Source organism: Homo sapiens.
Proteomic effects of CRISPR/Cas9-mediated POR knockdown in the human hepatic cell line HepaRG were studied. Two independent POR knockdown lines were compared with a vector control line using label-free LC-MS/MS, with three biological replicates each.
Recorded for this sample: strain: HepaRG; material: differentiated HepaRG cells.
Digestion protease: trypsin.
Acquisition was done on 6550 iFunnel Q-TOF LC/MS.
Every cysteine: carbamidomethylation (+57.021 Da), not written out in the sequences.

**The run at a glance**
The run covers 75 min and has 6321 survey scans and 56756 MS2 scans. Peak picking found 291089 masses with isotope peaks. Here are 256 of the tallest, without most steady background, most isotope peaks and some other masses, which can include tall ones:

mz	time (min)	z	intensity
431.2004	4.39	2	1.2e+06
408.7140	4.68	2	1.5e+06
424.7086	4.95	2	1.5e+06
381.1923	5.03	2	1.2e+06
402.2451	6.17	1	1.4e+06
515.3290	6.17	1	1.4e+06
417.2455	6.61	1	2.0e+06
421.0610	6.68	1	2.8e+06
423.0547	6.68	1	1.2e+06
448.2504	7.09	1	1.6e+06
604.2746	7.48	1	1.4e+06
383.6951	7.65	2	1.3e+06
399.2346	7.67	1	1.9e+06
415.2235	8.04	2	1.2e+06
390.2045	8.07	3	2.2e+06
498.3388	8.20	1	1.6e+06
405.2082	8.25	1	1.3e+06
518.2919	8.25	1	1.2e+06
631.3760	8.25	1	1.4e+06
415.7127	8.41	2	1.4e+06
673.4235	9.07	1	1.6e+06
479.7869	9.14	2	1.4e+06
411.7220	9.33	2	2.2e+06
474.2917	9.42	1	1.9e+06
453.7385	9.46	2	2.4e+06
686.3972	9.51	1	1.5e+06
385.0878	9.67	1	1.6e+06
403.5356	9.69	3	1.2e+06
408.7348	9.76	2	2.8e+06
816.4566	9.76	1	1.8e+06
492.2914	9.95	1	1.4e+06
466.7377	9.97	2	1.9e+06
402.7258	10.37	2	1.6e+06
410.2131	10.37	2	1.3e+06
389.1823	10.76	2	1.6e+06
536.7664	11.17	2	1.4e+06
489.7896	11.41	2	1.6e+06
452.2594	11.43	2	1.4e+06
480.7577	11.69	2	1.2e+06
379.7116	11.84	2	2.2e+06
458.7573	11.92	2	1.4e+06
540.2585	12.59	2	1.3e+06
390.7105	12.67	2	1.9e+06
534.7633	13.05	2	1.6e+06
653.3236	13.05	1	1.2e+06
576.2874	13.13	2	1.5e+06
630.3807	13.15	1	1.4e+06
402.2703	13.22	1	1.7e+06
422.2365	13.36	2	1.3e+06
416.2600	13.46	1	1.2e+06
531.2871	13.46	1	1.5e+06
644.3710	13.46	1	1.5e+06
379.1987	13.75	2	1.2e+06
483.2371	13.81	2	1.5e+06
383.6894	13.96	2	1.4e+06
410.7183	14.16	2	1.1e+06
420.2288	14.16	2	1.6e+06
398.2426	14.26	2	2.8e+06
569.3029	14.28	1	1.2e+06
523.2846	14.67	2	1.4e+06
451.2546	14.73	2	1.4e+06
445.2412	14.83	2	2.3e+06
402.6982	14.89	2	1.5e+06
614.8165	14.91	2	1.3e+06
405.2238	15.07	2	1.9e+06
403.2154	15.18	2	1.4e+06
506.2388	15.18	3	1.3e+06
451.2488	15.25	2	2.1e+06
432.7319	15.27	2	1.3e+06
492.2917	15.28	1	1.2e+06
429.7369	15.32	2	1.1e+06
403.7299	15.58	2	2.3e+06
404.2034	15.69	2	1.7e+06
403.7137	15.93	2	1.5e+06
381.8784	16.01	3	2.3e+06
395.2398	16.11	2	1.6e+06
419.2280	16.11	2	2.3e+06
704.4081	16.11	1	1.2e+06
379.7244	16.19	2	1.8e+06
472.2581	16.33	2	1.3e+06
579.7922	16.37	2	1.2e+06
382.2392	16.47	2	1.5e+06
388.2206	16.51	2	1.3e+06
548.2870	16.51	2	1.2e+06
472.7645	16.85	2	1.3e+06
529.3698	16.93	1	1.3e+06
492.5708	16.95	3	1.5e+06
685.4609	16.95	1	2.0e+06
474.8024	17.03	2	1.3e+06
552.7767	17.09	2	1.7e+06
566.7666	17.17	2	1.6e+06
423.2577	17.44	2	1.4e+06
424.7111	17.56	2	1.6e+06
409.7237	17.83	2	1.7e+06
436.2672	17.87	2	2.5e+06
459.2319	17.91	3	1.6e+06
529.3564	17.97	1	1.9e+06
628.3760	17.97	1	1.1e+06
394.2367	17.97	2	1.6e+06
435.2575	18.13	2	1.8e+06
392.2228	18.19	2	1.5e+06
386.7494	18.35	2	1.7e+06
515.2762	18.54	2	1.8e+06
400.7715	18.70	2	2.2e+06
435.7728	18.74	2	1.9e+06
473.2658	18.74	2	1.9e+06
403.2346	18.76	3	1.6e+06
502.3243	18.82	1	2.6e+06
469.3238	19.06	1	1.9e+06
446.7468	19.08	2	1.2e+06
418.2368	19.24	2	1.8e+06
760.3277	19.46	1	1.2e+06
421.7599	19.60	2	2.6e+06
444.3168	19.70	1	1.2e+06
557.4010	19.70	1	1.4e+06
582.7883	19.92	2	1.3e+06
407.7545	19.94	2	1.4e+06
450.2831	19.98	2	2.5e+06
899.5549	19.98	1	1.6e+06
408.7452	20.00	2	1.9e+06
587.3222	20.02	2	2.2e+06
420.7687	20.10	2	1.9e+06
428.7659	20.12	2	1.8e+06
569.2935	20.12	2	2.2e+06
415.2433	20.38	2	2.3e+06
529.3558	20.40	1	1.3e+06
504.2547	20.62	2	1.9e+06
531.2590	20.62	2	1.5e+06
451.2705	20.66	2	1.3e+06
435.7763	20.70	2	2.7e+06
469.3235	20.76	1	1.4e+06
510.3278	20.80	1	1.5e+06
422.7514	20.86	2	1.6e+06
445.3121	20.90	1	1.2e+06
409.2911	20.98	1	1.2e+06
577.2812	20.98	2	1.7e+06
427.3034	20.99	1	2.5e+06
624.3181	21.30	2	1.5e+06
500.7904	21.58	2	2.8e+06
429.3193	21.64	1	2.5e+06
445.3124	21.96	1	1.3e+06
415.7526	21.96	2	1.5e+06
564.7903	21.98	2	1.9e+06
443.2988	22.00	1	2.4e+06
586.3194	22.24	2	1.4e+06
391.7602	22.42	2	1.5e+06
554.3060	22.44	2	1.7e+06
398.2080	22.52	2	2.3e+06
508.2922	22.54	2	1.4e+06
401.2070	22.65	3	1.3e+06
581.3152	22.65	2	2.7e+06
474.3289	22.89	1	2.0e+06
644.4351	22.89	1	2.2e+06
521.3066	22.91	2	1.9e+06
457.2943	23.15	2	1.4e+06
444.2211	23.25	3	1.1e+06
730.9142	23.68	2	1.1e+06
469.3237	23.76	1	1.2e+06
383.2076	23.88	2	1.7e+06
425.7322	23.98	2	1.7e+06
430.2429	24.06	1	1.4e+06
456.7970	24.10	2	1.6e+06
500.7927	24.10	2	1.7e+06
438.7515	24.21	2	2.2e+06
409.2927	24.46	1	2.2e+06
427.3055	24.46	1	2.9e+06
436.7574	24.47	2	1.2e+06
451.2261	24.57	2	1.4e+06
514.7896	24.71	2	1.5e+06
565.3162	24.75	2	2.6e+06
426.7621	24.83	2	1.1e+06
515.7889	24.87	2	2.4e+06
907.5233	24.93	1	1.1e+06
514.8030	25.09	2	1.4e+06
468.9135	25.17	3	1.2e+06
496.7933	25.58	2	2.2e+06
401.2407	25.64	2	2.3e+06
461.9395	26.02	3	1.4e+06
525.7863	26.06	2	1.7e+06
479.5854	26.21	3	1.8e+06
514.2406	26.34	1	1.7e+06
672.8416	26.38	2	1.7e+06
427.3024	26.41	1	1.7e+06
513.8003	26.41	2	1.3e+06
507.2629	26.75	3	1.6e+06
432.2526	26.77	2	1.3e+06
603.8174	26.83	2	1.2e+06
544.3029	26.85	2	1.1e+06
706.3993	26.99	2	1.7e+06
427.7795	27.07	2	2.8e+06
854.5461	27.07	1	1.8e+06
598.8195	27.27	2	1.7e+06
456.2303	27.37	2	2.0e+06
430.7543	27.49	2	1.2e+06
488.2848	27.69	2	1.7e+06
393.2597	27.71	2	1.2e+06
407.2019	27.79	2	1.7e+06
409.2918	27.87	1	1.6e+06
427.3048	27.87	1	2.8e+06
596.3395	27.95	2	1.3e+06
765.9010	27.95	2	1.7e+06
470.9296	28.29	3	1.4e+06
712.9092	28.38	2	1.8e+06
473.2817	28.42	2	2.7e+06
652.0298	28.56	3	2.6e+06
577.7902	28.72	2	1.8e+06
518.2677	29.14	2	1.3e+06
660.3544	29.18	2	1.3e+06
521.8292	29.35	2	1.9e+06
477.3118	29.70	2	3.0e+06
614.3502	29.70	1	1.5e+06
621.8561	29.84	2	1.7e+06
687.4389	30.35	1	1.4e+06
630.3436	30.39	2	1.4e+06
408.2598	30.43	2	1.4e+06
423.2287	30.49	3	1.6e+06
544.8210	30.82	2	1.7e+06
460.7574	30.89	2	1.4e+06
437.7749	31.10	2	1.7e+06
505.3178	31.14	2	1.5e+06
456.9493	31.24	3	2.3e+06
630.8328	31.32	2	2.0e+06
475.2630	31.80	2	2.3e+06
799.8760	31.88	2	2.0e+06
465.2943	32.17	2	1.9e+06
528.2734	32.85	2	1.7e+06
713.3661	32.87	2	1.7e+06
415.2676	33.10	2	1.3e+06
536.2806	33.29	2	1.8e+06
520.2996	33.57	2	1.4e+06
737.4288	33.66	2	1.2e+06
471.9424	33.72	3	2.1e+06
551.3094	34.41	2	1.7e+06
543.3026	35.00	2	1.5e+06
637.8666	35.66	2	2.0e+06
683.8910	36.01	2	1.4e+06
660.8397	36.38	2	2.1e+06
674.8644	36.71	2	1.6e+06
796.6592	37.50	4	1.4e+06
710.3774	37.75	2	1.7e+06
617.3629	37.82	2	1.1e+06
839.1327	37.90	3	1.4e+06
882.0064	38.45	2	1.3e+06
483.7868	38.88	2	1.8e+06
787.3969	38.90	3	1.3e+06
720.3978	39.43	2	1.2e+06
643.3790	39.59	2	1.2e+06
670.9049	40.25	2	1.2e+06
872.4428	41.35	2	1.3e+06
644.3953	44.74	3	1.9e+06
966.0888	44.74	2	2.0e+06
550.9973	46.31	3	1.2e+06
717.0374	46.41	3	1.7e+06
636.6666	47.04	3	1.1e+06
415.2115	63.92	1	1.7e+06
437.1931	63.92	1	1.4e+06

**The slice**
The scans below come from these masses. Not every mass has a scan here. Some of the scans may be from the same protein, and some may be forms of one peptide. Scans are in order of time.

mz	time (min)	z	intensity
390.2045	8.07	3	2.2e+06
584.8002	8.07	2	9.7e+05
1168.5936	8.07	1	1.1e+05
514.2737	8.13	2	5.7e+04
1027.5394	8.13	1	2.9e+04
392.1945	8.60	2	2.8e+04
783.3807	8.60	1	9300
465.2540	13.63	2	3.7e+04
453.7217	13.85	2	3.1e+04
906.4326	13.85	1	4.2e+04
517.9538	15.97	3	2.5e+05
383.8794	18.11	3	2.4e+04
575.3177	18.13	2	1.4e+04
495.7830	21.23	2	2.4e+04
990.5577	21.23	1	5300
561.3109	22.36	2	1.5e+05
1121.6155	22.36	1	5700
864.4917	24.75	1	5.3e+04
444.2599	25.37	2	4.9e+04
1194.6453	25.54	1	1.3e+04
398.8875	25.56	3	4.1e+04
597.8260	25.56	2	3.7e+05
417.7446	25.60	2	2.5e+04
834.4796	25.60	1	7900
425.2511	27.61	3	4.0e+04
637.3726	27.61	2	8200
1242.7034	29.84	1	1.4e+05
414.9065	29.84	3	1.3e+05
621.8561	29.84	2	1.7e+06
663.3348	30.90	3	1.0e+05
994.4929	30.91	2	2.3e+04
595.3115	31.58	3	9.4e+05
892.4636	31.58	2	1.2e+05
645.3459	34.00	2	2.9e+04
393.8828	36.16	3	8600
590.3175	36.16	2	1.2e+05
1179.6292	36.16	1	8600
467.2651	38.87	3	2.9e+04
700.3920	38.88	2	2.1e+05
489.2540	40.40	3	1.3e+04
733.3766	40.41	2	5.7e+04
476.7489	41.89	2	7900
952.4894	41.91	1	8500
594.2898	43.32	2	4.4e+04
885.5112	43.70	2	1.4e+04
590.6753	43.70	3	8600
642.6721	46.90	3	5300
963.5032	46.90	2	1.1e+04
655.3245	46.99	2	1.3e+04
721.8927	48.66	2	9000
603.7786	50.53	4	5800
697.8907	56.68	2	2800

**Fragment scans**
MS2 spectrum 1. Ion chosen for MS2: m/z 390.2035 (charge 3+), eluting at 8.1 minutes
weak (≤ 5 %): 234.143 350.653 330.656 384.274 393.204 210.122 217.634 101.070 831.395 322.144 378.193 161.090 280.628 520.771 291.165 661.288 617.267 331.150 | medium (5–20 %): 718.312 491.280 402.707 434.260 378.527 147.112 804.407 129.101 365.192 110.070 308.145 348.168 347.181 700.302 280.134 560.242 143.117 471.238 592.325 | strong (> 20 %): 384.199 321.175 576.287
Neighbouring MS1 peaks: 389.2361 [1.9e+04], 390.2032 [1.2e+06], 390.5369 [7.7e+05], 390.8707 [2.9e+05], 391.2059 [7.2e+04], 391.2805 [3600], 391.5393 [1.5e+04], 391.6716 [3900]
Peak identities: 147.112: y1; 234.143: y2; 321.175: y3; 161.090: y3++; 434.260: y4; 217.634: y4++; 491.280: y5; 592.325: y6; 804.407: y8; 402.707: y8++; 471.238: y9++; 520.771: y10++; 365.192: b3; 129.101: y1-H2O; 210.122: b2-H2O; 347.181: b3-H2O; 348.168: b3-NH3; 560.242: b5-NH3; 280.134: b5-H2O++; 280.628: b5-NH3++; 661.288: b6-NH3; 330.656: b6-H2O++; 331.150: b6-NH3++; 718.312: b7-NH3; 831.395: b8-NH3; 101.070: a1; 384.199: prec-H2O+++; 110.070: immonium H
Best match: QVHPDTGISSK, probability 99%
From: Histone H2B type 1-D (H2BC5, P58876) (or a close relative)

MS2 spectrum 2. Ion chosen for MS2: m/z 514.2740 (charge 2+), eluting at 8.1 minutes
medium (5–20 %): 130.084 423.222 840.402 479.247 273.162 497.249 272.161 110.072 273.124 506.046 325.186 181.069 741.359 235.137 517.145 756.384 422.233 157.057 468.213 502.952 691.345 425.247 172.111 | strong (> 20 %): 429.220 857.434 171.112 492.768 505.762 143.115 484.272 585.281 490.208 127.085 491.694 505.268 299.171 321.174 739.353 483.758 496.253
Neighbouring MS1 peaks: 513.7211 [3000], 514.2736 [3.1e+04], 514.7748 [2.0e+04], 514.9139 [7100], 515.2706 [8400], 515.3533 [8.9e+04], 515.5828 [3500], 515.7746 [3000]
Peak identities: 321.174: y3; 585.281: y5; 756.384: y6; 857.434: y7; 429.220: y7++; 171.112: b2; 272.161: b3; 130.084: y1-NH3; 739.353: y6-NH3; 840.402: y7-NH3; 425.247: b4-H2O; 143.115: a2; 505.268: prec-H2O++; 505.762: prec-NH3++
Best match: AVTK[+43.0058]YTSSK, probability 90%
From: Histone H2B type 1-D (H2BC5, P58876) (or a close relative)

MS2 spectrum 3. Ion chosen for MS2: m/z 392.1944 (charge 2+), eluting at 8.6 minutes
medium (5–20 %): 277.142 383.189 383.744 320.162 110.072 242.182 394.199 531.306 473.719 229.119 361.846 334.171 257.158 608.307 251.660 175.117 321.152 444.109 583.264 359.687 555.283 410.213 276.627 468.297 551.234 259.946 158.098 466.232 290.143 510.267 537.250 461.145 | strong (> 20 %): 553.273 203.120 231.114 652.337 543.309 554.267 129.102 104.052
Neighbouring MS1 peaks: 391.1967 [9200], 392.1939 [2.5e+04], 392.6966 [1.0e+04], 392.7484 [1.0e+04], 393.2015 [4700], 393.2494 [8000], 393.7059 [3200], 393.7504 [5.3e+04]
Peak identities: 175.117: y1; 466.232: y4; 553.273: y5; 277.142: y5++; 652.337: y6; 231.114: b2; 321.152: y2-NH3; 203.120: a2; 383.189: prec-H2O++; 104.052: immonium M
Best match: MVSGAYR, probability 90%
From: Methylmalonyl-CoA mutase, mitochondrial (MMUT, P22033)

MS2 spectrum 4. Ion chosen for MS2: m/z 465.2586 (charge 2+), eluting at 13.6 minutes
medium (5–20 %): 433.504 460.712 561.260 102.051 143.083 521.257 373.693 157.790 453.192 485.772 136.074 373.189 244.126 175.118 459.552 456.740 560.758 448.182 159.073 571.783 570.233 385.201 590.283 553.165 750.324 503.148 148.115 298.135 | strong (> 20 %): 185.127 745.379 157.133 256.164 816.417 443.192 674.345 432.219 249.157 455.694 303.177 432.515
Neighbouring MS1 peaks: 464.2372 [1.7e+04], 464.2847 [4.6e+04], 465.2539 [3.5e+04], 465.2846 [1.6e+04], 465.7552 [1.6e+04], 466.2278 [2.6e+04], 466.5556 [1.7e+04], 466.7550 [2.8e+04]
Peak identities: 175.118: y1; 303.177: y2; 432.219: y3; 561.260: y4; 674.345: y5; 745.379: y6; 373.189: y6++; 816.417: y7; 185.127: b2; 256.164: b3; 157.133: a2; 456.740: prec-NH3++
Best match: LAALEEQR, probability 90%
From: Pescadillo homolog (PES1, O00541)

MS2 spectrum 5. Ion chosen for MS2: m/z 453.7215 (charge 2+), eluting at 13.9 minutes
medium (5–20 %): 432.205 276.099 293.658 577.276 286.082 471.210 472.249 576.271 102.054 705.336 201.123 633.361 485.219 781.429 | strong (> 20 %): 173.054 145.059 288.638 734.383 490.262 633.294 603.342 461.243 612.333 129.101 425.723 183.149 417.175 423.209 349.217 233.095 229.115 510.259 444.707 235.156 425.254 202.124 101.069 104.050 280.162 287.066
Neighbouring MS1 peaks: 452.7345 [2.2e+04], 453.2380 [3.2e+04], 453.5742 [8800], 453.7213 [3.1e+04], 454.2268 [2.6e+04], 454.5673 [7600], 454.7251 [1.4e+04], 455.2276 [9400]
Peak identities: 490.262: y4; 603.342: y5; 734.383: y6; 173.054: b1; 417.175: b3; 129.101: y1-H2O; 472.249: y4-H2O; 293.658: y5-NH3++; 286.082: b2-H2O; 145.059: a1; 276.099: a2; 101.069: immonium Q; 102.054: immonium E; 104.050: immonium M
Best match: [+43.0058]-EMLQQSK, probability 85%
From: Heat shock protein HSP 90-alpha (HSP90AA1, P07900) (or a close relative)

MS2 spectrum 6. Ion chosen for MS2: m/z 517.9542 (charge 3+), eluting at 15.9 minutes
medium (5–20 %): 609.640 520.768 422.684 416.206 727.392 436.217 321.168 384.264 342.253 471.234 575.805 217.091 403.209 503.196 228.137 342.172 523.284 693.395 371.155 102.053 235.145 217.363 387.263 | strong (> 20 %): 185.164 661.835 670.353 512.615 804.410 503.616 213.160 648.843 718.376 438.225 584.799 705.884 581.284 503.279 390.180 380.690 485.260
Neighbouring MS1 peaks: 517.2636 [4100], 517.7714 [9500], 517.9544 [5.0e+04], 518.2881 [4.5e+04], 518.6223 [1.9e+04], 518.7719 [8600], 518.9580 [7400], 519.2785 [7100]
Peak identities: 804.410: y8; 471.234: y9++; 520.768: y10++; 584.799: y11++; 670.353: y12++; 213.160: b2; 384.264: b3; 575.805: y11-H2O++; 661.835: y12-NH3++; 718.376: y13-NH3++; 185.164: a2; 371.155: PDTG internal
Best match: VLK[+43.0058]QVHPDTGISSK, probability 40%
From: Histone H2B type 1-D (H2BC5, P58876) (or a close relative), if the peptide is right

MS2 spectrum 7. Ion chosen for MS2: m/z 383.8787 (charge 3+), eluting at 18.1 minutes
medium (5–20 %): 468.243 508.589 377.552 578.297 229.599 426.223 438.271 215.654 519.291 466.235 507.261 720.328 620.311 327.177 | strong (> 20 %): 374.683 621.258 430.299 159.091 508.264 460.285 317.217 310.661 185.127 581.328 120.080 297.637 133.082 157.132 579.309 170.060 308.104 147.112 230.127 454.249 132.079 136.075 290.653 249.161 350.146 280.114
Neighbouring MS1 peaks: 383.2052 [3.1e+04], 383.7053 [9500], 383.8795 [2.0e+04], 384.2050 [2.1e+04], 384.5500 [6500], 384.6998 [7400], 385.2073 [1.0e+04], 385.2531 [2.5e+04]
Peak identities: 147.112: y1; 317.217: y3; 430.299: y4; 215.654: y4++; 229.599: b4++; 621.258: b5; 720.328: b6; 136.075: immonium Y
Best match: ERGDYVLAVK, probability 95%
From: Filamin-B (FLNB, O75369)

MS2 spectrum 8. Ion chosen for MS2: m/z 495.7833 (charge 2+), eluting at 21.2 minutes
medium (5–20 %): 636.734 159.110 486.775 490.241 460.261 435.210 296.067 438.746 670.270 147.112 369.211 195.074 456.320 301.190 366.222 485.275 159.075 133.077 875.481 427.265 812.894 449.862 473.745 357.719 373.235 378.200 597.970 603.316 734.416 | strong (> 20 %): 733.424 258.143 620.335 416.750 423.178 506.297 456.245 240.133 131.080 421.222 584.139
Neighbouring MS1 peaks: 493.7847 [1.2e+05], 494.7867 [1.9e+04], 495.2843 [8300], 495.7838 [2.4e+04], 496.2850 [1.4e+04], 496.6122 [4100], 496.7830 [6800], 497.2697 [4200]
Peak identities: 147.112: y1; 506.297: y4; 620.335: y5; 733.424: y6; 416.750: y7++; 460.261: y8++; 159.075: b2; 258.143: b3; 485.275: b5; 603.316: y5-NH3; 240.133: b3-H2O; 131.080: a2; 486.775: prec-H2O++
Best match: ASVLNPYVK, probability 99%
From: ATP synthase peripheral stalk subunit OSCP, mitochondrial (ATP5PO, P48047)

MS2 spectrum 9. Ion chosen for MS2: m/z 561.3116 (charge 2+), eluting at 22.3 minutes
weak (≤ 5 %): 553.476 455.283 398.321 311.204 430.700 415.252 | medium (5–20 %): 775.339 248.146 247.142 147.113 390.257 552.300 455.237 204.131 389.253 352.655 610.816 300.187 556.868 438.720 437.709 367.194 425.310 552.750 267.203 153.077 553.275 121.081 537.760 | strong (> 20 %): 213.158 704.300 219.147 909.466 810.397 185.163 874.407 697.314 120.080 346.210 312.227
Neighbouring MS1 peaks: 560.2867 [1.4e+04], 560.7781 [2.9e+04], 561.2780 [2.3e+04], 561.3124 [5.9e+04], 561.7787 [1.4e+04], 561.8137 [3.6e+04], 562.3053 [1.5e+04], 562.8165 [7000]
Peak identities: 147.113: y1; 204.131: y2; 367.194: y3; 697.314: y6; 810.397: y7; 909.466: y8; 455.237: y8++; 213.158: b2; 312.227: b3; 425.310: b4; 185.163: a2; 552.300: prec-H2O++
Best match: VLVLSQDYGK, probability 99%
From: Spectrin beta chain, non-erythrocytic 1 (SPTBN1, Q01082)

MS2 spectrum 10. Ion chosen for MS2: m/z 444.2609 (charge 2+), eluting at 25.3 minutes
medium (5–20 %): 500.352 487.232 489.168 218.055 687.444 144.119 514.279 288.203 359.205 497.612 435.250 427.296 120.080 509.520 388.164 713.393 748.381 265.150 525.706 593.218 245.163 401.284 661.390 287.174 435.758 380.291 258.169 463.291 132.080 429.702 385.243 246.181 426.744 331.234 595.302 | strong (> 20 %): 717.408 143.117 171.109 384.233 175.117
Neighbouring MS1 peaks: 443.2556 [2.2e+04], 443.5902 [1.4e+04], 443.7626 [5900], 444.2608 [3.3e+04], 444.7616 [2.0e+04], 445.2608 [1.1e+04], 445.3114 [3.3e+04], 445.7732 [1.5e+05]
Peak identities: 175.117: y1; 288.203: y2; 401.284: y3; 500.352: y4; 717.408: y6; 359.205: y6++; 171.109: b2; 388.164: b4; 487.232: b5; 713.393: b7; 143.117: a2; 435.250: prec-H2O++
Best match: GLGCVLIR, probability 95%
From: Adenine phosphoribosyltransferase (APRT, P07741)

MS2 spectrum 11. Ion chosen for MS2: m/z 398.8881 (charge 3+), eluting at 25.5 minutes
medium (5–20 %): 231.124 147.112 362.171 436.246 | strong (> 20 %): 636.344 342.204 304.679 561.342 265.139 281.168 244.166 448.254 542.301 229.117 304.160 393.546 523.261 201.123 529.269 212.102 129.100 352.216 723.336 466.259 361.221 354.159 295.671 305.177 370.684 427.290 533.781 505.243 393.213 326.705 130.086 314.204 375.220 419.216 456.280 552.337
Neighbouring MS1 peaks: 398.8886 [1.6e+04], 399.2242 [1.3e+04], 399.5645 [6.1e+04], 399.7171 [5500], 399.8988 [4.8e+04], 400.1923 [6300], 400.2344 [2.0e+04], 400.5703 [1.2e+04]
Peak identities: 304.160: y2; 529.269: y4; 265.139: y4++; 370.684: y6++; 229.117: b2; 342.204: b3; 552.337: b5; 723.336: y6-NH3; 362.171: y6-NH3++; 201.123: a2; 314.204: a3; 393.213: prec-NH3+++
Best match: IDIIPNPQER, probability 99%
From: Heat shock protein HSP 90-beta (HSP90AB1, P08238) (or a close relative)

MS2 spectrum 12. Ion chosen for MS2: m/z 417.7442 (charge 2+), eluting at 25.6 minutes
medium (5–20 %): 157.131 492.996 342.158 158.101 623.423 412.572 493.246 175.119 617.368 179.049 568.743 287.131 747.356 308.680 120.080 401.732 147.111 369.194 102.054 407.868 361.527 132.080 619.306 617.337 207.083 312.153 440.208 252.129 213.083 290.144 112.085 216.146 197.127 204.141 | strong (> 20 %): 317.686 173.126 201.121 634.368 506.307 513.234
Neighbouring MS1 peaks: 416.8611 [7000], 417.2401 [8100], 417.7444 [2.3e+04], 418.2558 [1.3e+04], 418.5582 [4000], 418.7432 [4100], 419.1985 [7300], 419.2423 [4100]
Peak identities: 175.119: y1; 506.307: y4; 634.368: y5; 317.686: y5++; 201.121: b2; 617.337: y5-NH3; 312.153: b3-NH3; 173.126: a2; 112.085: immonium R-NH3; 120.080: immonium F
Best match: SIQFALR, probability 90%
From: V-type proton ATPase 116 kDa subunit a 1 (ATP6V0A1, Q93050) (or a close relative)

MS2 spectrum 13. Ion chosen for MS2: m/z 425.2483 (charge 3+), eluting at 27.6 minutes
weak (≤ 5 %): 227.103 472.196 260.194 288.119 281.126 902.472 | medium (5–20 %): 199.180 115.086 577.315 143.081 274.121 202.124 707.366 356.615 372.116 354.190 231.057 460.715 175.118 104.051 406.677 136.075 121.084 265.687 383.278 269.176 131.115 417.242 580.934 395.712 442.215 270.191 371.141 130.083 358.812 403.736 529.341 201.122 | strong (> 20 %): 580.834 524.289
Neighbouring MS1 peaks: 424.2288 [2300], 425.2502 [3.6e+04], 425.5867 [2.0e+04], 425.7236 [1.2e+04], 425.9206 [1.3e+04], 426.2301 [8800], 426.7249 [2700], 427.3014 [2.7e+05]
Peak identities: 260.194: y2; 524.289: y9++; 580.834: y10++; 383.278: b3; 269.176: b5++; 130.083: y1-NH3; 199.180: a2; 270.191: LR internal; 274.121: CL internal
Best match: ILRPGGCLFLK, probability 90%
From: Anamorsin (CIAPIN1, Q6FI81)

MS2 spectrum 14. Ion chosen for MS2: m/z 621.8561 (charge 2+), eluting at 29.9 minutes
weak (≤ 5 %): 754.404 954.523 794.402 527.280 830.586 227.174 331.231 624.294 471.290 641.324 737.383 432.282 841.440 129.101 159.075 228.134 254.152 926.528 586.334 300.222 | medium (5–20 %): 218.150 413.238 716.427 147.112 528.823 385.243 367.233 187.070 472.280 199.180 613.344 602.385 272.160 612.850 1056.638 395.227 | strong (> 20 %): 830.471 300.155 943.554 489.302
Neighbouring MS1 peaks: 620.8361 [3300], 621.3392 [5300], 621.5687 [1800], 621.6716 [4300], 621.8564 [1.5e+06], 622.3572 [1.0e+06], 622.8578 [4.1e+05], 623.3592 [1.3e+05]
Peak identities: 147.112: y1; 218.150: y2; 331.231: y3; 432.282: y4; 489.302: y5; 602.385: y6; 716.427: y7; 830.471: y8; 943.554: y9; 472.280: y9++; 1056.638: y10; 528.823: y10++; 586.334: y11++; 187.070: b2; 300.155: b3; 413.238: b4; 527.280: b5; 641.324: b6; 754.404: b7; 129.101: y1-H2O; 471.290: y5-H2O; 926.528: y9-NH3; 395.227: b4-H2O; 624.294: b6-NH3; 737.383: b7-NH3; 794.402: b8-NH3; 159.075: a2; 272.160: a3; 385.243: a4; 612.850: prec-H2O++; 613.344: prec-NH3++; 199.180: LI-CO internal; 227.174: LI internal; 228.134: IN internal
Best match: ADLINNLGTIAK, probability 99%
From: Heat shock protein HSP 90-alpha (HSP90AA1, P07900) (or a close relative)

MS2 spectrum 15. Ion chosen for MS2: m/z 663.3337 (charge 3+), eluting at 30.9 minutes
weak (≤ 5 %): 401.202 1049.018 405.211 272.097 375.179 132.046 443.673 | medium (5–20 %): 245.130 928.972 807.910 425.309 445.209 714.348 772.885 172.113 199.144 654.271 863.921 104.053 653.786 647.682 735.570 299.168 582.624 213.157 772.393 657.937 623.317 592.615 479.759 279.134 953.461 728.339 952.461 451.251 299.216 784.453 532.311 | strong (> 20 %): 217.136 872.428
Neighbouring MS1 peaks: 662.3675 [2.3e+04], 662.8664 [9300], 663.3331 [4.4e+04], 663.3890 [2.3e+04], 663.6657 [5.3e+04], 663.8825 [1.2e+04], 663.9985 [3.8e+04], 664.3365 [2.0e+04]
Peak identities: 952.461: y8; 772.393: y13++; 807.910: y14++; 872.428: y15++; 928.972: y16++; 245.130: b2; 445.209: b4; 714.348: y12-NH3++; 863.921: y15-NH3++; 217.136: a2; 299.168: AVQ internal; 104.053: immonium M; 953.461: y8 13C
Best match: MIEAVQNHIGSLNWGYR, probability 90%
From: Thioredoxin reductase 1, cytoplasmic (TXNRD1, Q16881)

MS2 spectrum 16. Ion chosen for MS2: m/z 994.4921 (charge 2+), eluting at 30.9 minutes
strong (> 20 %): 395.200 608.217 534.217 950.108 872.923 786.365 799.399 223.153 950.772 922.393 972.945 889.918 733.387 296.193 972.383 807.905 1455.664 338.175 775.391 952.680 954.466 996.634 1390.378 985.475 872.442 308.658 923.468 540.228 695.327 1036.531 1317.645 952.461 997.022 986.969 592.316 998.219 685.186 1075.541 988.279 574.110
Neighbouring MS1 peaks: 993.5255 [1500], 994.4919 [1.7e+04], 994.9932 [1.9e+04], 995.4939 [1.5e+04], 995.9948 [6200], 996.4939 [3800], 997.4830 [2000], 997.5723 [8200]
The same neutral mass as scan 15, in a different charge state and at about the same time. The peaks in common include that scan's y8, y14++ and y15++.
Peak identities: 395.200: y3; 695.327: y5; 952.461: y8; 807.905: y14++; 872.442: y15++; 1036.531: b9; 799.399: y14-NH3++; 1075.541: b10-H2O; 985.475: prec-H2O++
Best match: MIEAVQNHIGSLNWGYR, probability 90%
From: Thioredoxin reductase 1, cytoplasmic (TXNRD1, Q16881)

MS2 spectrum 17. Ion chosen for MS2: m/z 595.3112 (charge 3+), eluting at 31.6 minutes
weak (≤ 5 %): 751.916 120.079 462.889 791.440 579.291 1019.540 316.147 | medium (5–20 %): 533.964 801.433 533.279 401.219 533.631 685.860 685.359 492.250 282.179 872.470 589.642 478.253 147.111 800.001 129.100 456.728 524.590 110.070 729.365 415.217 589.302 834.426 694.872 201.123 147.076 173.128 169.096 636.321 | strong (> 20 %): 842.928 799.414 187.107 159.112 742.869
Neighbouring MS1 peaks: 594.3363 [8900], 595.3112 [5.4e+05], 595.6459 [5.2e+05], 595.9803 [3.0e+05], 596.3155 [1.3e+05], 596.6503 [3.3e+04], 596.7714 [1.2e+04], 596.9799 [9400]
Peak identities: 147.111: y1; 801.433: y7; 401.219: y7++; 872.470: y8; 1019.540: y9; 685.359: y12++; 742.869: y13++; 799.414: y14++; 533.279: y14+++; 842.928: y15++; 187.107: b2; 415.217: b4; 456.728: b8++; 492.250: b9++; 129.100: y1-H2O; 834.426: y15-NH3++; 169.096: b2-H2O; 282.179: b3-H2O; 159.112: a2; 589.302: prec-H2O+++; 589.642: prec-NH3+++; 173.128: SL-CO internal; 201.123: SL internal; 316.147: SLD internal; 110.070: immonium H; 120.079: immonium F; 685.860: y12++ 13C
Best match: VSLDVNHFAPDELTVK, probability 99%
From: Heat shock protein beta-1 (HSPB1, P04792)

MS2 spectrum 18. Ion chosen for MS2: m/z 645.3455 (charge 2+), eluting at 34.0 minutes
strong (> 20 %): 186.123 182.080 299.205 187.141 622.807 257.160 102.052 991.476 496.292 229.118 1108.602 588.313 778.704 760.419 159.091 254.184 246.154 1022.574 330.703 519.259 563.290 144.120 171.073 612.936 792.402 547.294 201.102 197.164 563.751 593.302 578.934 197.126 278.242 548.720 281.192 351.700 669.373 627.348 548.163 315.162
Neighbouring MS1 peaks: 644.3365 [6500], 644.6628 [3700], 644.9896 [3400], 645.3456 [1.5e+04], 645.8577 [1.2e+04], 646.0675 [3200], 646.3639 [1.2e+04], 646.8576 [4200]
Peak identities: -
Best match: no peptide assigned

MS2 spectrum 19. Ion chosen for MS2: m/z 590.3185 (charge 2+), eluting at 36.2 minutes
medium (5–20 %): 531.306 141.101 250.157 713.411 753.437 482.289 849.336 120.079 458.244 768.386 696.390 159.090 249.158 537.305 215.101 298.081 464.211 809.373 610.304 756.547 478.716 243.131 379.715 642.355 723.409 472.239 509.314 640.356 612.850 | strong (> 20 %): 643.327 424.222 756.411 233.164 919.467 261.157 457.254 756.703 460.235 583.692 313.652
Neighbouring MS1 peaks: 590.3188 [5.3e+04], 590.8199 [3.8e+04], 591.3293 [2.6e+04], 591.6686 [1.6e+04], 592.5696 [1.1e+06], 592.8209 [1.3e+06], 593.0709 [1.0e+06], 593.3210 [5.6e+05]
Peak identities: 457.254: y4; 643.327: y5; 756.411: y6; 919.467: y7; 460.235: y7++; 261.157: b2; 424.222: b3; 537.305: b4; 313.652: y5-NH3++; 233.164: a2; 120.079: immonium F; 159.090: immonium W
Best match: FLYIWPNAR, probability 99%
From: Methylcrotonoyl-CoA carboxylase beta chain, mitochondrial (MCCC2, Q9HCC0)

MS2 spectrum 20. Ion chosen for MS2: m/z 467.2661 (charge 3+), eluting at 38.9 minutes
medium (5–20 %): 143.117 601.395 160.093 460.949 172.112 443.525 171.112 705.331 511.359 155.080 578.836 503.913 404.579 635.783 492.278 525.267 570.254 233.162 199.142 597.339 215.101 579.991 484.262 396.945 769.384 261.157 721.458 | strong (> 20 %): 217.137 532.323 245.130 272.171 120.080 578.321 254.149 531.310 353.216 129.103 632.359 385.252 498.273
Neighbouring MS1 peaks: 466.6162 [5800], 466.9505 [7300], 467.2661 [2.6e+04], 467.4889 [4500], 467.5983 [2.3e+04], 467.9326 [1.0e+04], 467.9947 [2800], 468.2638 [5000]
Peak identities: 272.171: y2; 385.252: y3; 532.323: y4; 578.321: y11++; 245.130: b2; 498.273: b5; 597.339: b6; 769.384: b8; 492.278: y9-H2O++; 217.137: a2; 155.080: PG internal; 199.142: VV internal; 215.101: VD internal; 233.162: FL-CO internal; 254.149: PGV internal; 261.157: FL internal; 353.216: PGVV internal; 525.267: PGVVDG internal; 120.080: immonium F
Best match: MIPGVVDGVFLPR, probability 90%
From: Cocaine esterase (CES2, O00748)

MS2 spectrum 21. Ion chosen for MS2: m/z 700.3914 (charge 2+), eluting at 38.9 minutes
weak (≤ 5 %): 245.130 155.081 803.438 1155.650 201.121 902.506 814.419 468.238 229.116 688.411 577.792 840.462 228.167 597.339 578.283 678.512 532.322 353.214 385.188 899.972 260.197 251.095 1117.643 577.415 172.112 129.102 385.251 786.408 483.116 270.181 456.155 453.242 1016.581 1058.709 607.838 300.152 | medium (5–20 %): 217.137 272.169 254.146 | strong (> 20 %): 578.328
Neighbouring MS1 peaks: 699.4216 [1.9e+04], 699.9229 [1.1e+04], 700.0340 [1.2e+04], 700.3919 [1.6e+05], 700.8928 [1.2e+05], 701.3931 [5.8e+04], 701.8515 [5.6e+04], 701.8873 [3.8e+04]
The same neutral mass as scan 20, in a different charge state and at about the same time. Recurring here: that scan's b2, b6, y2, y3, y4 and y11++.
Peak identities: 272.169: y2; 385.251: y3; 532.322: y4; 688.411: y6; 803.438: y7; 902.506: y8; 1155.650: y11; 578.328: y11++; 245.130: b2; 597.339: b6; 786.408: y7-NH3; 217.137: a2; 155.081: PG internal; 254.146: PGV internal; 353.214: PGVV internal
Best match: MIPGVVDGVFLPR, probability 99%
From: Cocaine esterase (CES2, O00748)

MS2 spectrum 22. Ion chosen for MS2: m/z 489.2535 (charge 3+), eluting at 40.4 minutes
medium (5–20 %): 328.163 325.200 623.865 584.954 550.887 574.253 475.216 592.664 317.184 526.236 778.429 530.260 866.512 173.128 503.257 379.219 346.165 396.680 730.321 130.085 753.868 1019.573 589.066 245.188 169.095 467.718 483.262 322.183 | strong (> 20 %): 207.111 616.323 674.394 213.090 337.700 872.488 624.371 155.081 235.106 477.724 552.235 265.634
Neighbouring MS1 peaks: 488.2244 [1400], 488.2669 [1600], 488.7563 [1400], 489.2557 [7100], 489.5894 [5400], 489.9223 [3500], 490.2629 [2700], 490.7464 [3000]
Peak identities: 322.183: y2; 674.394: y6; 337.700: y6++; 872.488: y8; 616.323: y11++; 235.106: b2; 379.219: y7-H2O++; 207.111: a2
Best match: SFPDFPTPGVVFR, probability 90%
From: Adenine phosphoribosyltransferase (APRT, P07741)

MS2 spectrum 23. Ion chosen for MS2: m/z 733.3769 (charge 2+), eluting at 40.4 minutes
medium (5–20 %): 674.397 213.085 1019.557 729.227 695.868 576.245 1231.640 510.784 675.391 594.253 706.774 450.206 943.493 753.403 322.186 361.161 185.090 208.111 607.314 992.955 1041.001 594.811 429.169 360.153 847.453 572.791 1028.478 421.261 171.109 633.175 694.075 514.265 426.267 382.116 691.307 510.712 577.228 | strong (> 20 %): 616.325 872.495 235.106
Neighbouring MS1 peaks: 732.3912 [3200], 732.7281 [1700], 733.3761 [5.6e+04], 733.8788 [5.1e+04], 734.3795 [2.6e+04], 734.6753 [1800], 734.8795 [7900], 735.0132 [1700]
The same neutral mass as scan 22, at another charge and at about the same time. Shared peaks include scan 22's b2, y2, y6, y8 and y11++.
Peak identities: 322.186: y2; 674.397: y6; 872.495: y8; 1019.557: y9; 1231.640: y11; 616.325: y11++; 235.106: b2; 594.253: b5; 691.307: b6; 607.314: y11-H2O++; 576.245: b5-H2O; 185.090: PD-CO internal; 213.085: PD internal; 360.153: FPD internal
Best match: SFPDFPTPGVVFR, probability 99%
From: Adenine phosphoribosyltransferase (APRT, P07741)

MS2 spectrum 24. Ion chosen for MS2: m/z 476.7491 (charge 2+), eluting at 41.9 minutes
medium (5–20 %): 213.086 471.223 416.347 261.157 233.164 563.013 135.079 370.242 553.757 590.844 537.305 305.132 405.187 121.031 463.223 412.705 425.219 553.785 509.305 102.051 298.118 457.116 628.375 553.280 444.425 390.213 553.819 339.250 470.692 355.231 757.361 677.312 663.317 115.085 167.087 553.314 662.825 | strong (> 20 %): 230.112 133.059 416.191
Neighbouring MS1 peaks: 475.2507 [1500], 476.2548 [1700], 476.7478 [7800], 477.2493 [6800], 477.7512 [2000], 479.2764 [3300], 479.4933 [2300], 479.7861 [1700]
Against scan 19, this peptide measures about 227.14 Da lighter. The peaks in common include scan 19's b2 and b4. Moved by the same mass: that scan's y4 to 230.112 (y2 here), y5 to 416.191 (y3 here).
Peak identities: 133.059: y1; 230.112: y2; 416.191: y3; 261.157: b2; 537.305: b4; 213.086: y2-NH3; 233.164: a2; 509.305: a4
Best match: FLYIWPN, probability 90%
From: Methylcrotonoyl-CoA carboxylase beta chain, mitochondrial (MCCC2, Q9HCC0)

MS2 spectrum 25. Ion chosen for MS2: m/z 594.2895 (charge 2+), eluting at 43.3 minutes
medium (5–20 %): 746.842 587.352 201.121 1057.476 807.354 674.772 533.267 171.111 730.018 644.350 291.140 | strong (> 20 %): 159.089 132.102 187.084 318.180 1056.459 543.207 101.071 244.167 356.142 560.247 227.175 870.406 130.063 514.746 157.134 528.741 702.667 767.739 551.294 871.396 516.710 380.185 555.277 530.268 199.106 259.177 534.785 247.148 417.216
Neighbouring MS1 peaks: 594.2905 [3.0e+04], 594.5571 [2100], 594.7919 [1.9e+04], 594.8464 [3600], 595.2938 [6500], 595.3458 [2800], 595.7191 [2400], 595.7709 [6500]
Peak identities: 132.102: y1; 318.180: y2; 533.267: y4; 870.406: b7; 1056.459: b8; 1057.476: y8-NH3; 356.142: PEE internal; 101.071: immonium Q; 159.089: immonium W
Best match: LPEEWSQWL, probability 40%
From: Heat shock protein beta-1 (HSPB1, P04792), if the peptide is right

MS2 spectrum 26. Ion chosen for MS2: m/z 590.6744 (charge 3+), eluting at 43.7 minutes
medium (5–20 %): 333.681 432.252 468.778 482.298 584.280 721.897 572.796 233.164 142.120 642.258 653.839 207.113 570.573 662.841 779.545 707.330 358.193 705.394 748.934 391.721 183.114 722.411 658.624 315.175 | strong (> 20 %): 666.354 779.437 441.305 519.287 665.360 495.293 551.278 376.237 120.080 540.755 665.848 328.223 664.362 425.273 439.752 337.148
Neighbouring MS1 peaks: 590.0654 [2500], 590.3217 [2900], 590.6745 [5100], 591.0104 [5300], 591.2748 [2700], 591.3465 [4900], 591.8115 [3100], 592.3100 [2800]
Peak identities: 432.252: y4; 519.287: y5; 666.354: y6; 333.681: y6++; 779.437: y7; 495.293: y9++; 665.360: y12++; 721.897: y13++; 328.223: b3; 441.305: b4; 425.273: TIIP internal; 551.278: PQDPI internal; 664.362: PQDPIL internal; 120.080: immonium F
Best match: LTIIPQDPILFSGSLR, probability 90%
From: ATP-binding cassette sub-family C member 2 (ABCC2, Q92887)

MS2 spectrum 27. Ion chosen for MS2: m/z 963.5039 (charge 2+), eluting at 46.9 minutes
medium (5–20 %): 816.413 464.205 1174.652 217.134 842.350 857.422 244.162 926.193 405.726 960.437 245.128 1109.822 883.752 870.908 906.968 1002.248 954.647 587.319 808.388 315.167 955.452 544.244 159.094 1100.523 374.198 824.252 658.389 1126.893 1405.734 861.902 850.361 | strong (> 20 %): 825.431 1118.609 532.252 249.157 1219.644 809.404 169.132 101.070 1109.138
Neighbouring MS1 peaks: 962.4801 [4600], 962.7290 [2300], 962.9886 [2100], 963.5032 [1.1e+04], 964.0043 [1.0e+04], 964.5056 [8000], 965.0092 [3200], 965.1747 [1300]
Peak identities: 1118.609: y10; 1219.644: y11; 1405.734: y12; 825.431: y14++; 906.968: y15++; 808.388: b6; 816.413: y14-H2O++; 249.157: a2; 532.252: PFWT internal; 159.094: immonium W
Best match: IYPFWTPDIPLSSYVK, probability 90%
From: Tetratricopeptide repeat protein 38 (TTC38, Q5R3I4)

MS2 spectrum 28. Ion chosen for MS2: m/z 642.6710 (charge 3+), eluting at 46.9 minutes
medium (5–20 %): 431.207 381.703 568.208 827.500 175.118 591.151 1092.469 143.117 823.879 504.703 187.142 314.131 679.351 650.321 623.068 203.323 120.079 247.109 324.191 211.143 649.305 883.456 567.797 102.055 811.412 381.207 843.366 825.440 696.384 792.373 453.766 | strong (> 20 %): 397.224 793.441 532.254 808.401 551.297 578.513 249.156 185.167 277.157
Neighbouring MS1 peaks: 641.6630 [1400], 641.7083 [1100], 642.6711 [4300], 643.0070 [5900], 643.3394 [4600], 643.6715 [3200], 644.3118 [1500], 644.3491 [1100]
Peak identities: 696.384: y6; 793.441: y7; 397.224: y7++; 453.766: y8++; 825.440: y14++; 277.157: b2; 808.401: b6; 551.297: y10-NH3++; 249.156: a2; 211.143: IP internal; 314.131: TPD internal; 431.207: PFW internal; 532.254: PFWT internal; 120.079: immonium F
Best match: IYPFWTPDIPLSSYVK, probability 90%
From: Tetratricopeptide repeat protein 38 (TTC38, Q5R3I4)

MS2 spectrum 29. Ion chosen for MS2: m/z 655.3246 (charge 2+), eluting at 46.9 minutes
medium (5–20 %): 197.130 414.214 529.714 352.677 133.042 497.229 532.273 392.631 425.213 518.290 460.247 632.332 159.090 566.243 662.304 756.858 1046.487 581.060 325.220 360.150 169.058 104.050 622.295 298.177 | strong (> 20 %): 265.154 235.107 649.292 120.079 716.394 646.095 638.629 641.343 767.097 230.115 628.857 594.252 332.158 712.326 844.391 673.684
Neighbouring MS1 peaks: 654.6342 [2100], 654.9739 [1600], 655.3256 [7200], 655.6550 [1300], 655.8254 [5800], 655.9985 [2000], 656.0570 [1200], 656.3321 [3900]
Compared with scan 22, this peptide measures about 156.10 Da lighter. Shared peaks include that scan's b2. Moved by the same mass: that scan's y6 to 518.290 (y5 here), y8 to 716.394 (y7 here).
Peak identities: 265.154: y2; 518.290: y5; 716.394: y7; 235.107: b2; 332.158: b3; 594.252: b5; 120.079: immonium F
Best match: SFPDFPTPGVVF, probability 65%
From: Adenine phosphoribosyltransferase (APRT, P07741), if the peptide is right

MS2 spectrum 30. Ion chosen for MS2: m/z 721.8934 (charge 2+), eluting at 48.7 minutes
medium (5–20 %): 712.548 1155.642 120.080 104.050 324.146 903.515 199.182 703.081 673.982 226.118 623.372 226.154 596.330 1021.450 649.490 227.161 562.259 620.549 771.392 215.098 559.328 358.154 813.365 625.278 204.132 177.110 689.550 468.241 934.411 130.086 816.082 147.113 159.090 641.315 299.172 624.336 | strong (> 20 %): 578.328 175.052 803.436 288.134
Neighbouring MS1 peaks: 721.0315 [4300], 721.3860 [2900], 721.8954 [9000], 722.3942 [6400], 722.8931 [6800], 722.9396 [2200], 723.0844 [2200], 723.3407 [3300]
Peak identities: 803.436: y7; 1155.642: y11; 578.328: y11++; 175.052: b1; 288.134: b2; 468.241: PGVVD internal; 104.050: immonium M; 120.080: immonium F
Best match: [+43.0058]-MIPGVVDGVFLPR, probability 35%
From: Cocaine esterase (CES2, O00748), if the peptide is right

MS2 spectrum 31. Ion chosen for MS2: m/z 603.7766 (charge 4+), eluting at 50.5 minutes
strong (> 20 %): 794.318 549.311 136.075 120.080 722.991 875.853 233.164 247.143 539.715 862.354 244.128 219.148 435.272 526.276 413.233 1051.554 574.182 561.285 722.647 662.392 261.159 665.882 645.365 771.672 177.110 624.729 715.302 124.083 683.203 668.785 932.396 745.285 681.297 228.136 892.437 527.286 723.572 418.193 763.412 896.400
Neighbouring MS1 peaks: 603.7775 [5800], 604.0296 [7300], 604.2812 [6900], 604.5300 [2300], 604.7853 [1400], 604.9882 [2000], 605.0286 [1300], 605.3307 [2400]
Peak identities: 435.272: y3; 549.311: y4; 662.392: y5; 413.233: y6++; 1051.554: y8; 526.276: y8++; 247.143: b2; 645.365: y5-NH3; 219.148: a2; 120.080: immonium F; 136.075: immonium Y
Best match: VFIMDSCDELIPEYLNFIR plus a calcium ion in place of two protons (+37.947 Da), site not determined, probability 40%
From: Heat shock protein HSP 90-beta (HSP90AB1, P08238), if the peptide is right

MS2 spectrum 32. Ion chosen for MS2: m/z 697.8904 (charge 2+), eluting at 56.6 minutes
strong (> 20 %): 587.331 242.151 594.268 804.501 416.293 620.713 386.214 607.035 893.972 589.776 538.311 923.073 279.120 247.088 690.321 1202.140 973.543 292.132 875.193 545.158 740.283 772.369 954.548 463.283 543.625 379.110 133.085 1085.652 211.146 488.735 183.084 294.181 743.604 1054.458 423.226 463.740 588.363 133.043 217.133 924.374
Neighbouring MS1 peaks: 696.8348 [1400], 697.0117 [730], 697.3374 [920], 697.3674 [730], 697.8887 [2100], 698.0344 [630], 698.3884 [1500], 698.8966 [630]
Peak identities: 423.226: y3; 1085.652: b10; 292.132: y2-H2O; 954.548: b9-H2O
Best match: LAPVPFFSLLQY, probability 50%
From: Adenine phosphoribosyltransferase (APRT, P07741), if the peptide is right

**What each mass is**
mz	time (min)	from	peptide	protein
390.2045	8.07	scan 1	QVHPDTGISSK	H2BC5 (or a close relative)
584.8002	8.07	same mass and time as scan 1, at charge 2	QVHPDTGISSK	H2BC5 (or a close relative)
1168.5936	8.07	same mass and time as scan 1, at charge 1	QVHPDTGISSK	H2BC5 (or a close relative)
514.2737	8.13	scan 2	AVTK[+43.0058]YTSSK	H2BC5 (or a close relative)
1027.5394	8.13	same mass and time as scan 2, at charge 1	AVTK[+43.0058]YTSSK	H2BC5 (or a close relative)
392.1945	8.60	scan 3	MVSGAYR	MMUT
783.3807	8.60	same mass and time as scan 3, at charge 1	MVSGAYR	MMUT
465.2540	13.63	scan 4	LAALEEQR	PES1
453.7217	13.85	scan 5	[+43.0058]-EMLQQSK	HSP90AA1 (or a close relative)
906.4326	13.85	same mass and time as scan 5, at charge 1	[+43.0058]-EMLQQSK	HSP90AA1 (or a close relative)
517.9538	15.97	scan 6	VLK[+43.0058]QVHPDTGISSK (only a guess)	H2BC5 (or a close relative), if the peptide is right
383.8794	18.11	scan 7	ERGDYVLAVK	FLNB
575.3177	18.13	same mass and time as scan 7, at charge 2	ERGDYVLAVK	FLNB
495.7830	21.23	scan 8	ASVLNPYVK	ATP5PO
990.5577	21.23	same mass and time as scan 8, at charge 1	ASVLNPYVK	ATP5PO
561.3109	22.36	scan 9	VLVLSQDYGK	SPTBN1
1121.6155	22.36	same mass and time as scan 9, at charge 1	VLVLSQDYGK	SPTBN1
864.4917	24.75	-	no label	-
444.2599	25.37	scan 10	GLGCVLIR	APRT
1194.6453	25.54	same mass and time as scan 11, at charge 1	IDIIPNPQER	HSP90AB1 (or a close relative)
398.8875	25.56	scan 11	IDIIPNPQER	HSP90AB1 (or a close relative)
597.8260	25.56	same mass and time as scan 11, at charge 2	IDIIPNPQER	HSP90AB1 (or a close relative)
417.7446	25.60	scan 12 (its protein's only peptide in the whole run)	SIQFALR	ATP6V0A1 (or a close relative) (rests on one peptide)
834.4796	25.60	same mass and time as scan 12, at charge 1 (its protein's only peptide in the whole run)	SIQFALR	ATP6V0A1 (or a close relative) (rests on one peptide)
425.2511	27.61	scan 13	ILRPGGCLFLK	CIAPIN1
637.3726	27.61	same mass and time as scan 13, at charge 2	ILRPGGCLFLK	CIAPIN1
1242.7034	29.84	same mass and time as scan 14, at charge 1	ADLINNLGTIAK	HSP90AA1 (or a close relative)
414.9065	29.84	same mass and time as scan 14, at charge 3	ADLINNLGTIAK	HSP90AA1 (or a close relative)
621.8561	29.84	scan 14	ADLINNLGTIAK	HSP90AA1 (or a close relative)
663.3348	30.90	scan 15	MIEAVQNHIGSLNWGYR	TXNRD1
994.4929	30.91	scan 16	MIEAVQNHIGSLNWGYR	TXNRD1
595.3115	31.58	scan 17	VSLDVNHFAPDELTVK	HSPB1
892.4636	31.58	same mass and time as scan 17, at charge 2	VSLDVNHFAPDELTVK	HSPB1
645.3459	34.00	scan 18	no label	-
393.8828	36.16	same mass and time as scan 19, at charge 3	FLYIWPNAR	MCCC2
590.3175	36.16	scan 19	FLYIWPNAR	MCCC2
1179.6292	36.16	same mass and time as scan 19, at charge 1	FLYIWPNAR	MCCC2
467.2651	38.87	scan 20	MIPGVVDGVFLPR	CES2
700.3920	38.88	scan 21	MIPGVVDGVFLPR	CES2
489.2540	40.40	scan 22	SFPDFPTPGVVFR	APRT
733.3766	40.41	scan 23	SFPDFPTPGVVFR	APRT
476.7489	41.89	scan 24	FLYIWPN	MCCC2
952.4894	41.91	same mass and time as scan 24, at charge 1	FLYIWPN	MCCC2
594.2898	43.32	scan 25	LPEEWSQWL (only a guess)	HSPB1, if the peptide is right
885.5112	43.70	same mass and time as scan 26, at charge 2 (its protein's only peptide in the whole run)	LTIIPQDPILFSGSLR	ABCC2 (rests on one peptide)
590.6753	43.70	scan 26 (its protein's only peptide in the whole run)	LTIIPQDPILFSGSLR	ABCC2 (rests on one peptide)
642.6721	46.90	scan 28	IYPFWTPDIPLSSYVK	TTC38
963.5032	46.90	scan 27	IYPFWTPDIPLSSYVK	TTC38
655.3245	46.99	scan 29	SFPDFPTPGVVF (uncertain)	APRT, if the peptide is right
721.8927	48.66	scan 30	[+43.0058]-MIPGVVDGVFLPR (only a guess)	CES2, if the peptide is right
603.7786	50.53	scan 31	VFIMDSCDELIPEYLNFIR, carrying a calcium ion in place of two protons (+37.947 Da) at an undetermined site (only a guess)	HSP90AB1, if the peptide is right
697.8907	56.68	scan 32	LAPVPFFSLLQY (uncertain)	APRT, if the peptide is right

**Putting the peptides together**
- Scans 1 and 2: 2 peptides of Histone H2B type 1-D (H2BC5, P58876). These scans cover residues 48-58 and 118-126 of its 126 residues. Each could also come from a close relative. Scan 6 may belong here too.
- Scans 5 and 14: 2 peptides of Heat shock protein HSP 90-alpha (HSP90AA1, P07900). These scans cover residues 101-112 and 401-407 of its 732 residues. Each could also come from a close relative.
- Scans 10, 22 and 23: 2 peptides of Adenine phosphoribosyltransferase (APRT, P07741). These scans cover residues 15-27 and 80-87 of its 180 residues. Scans 29 and 32 may belong here too.
- Scans 19 and 24: 2 peptides of Methylcrotonoyl-CoA carboxylase beta chain, mitochondrial (MCCC2, Q9HCC0). These scans cover residues 461-469 of its 563 residues.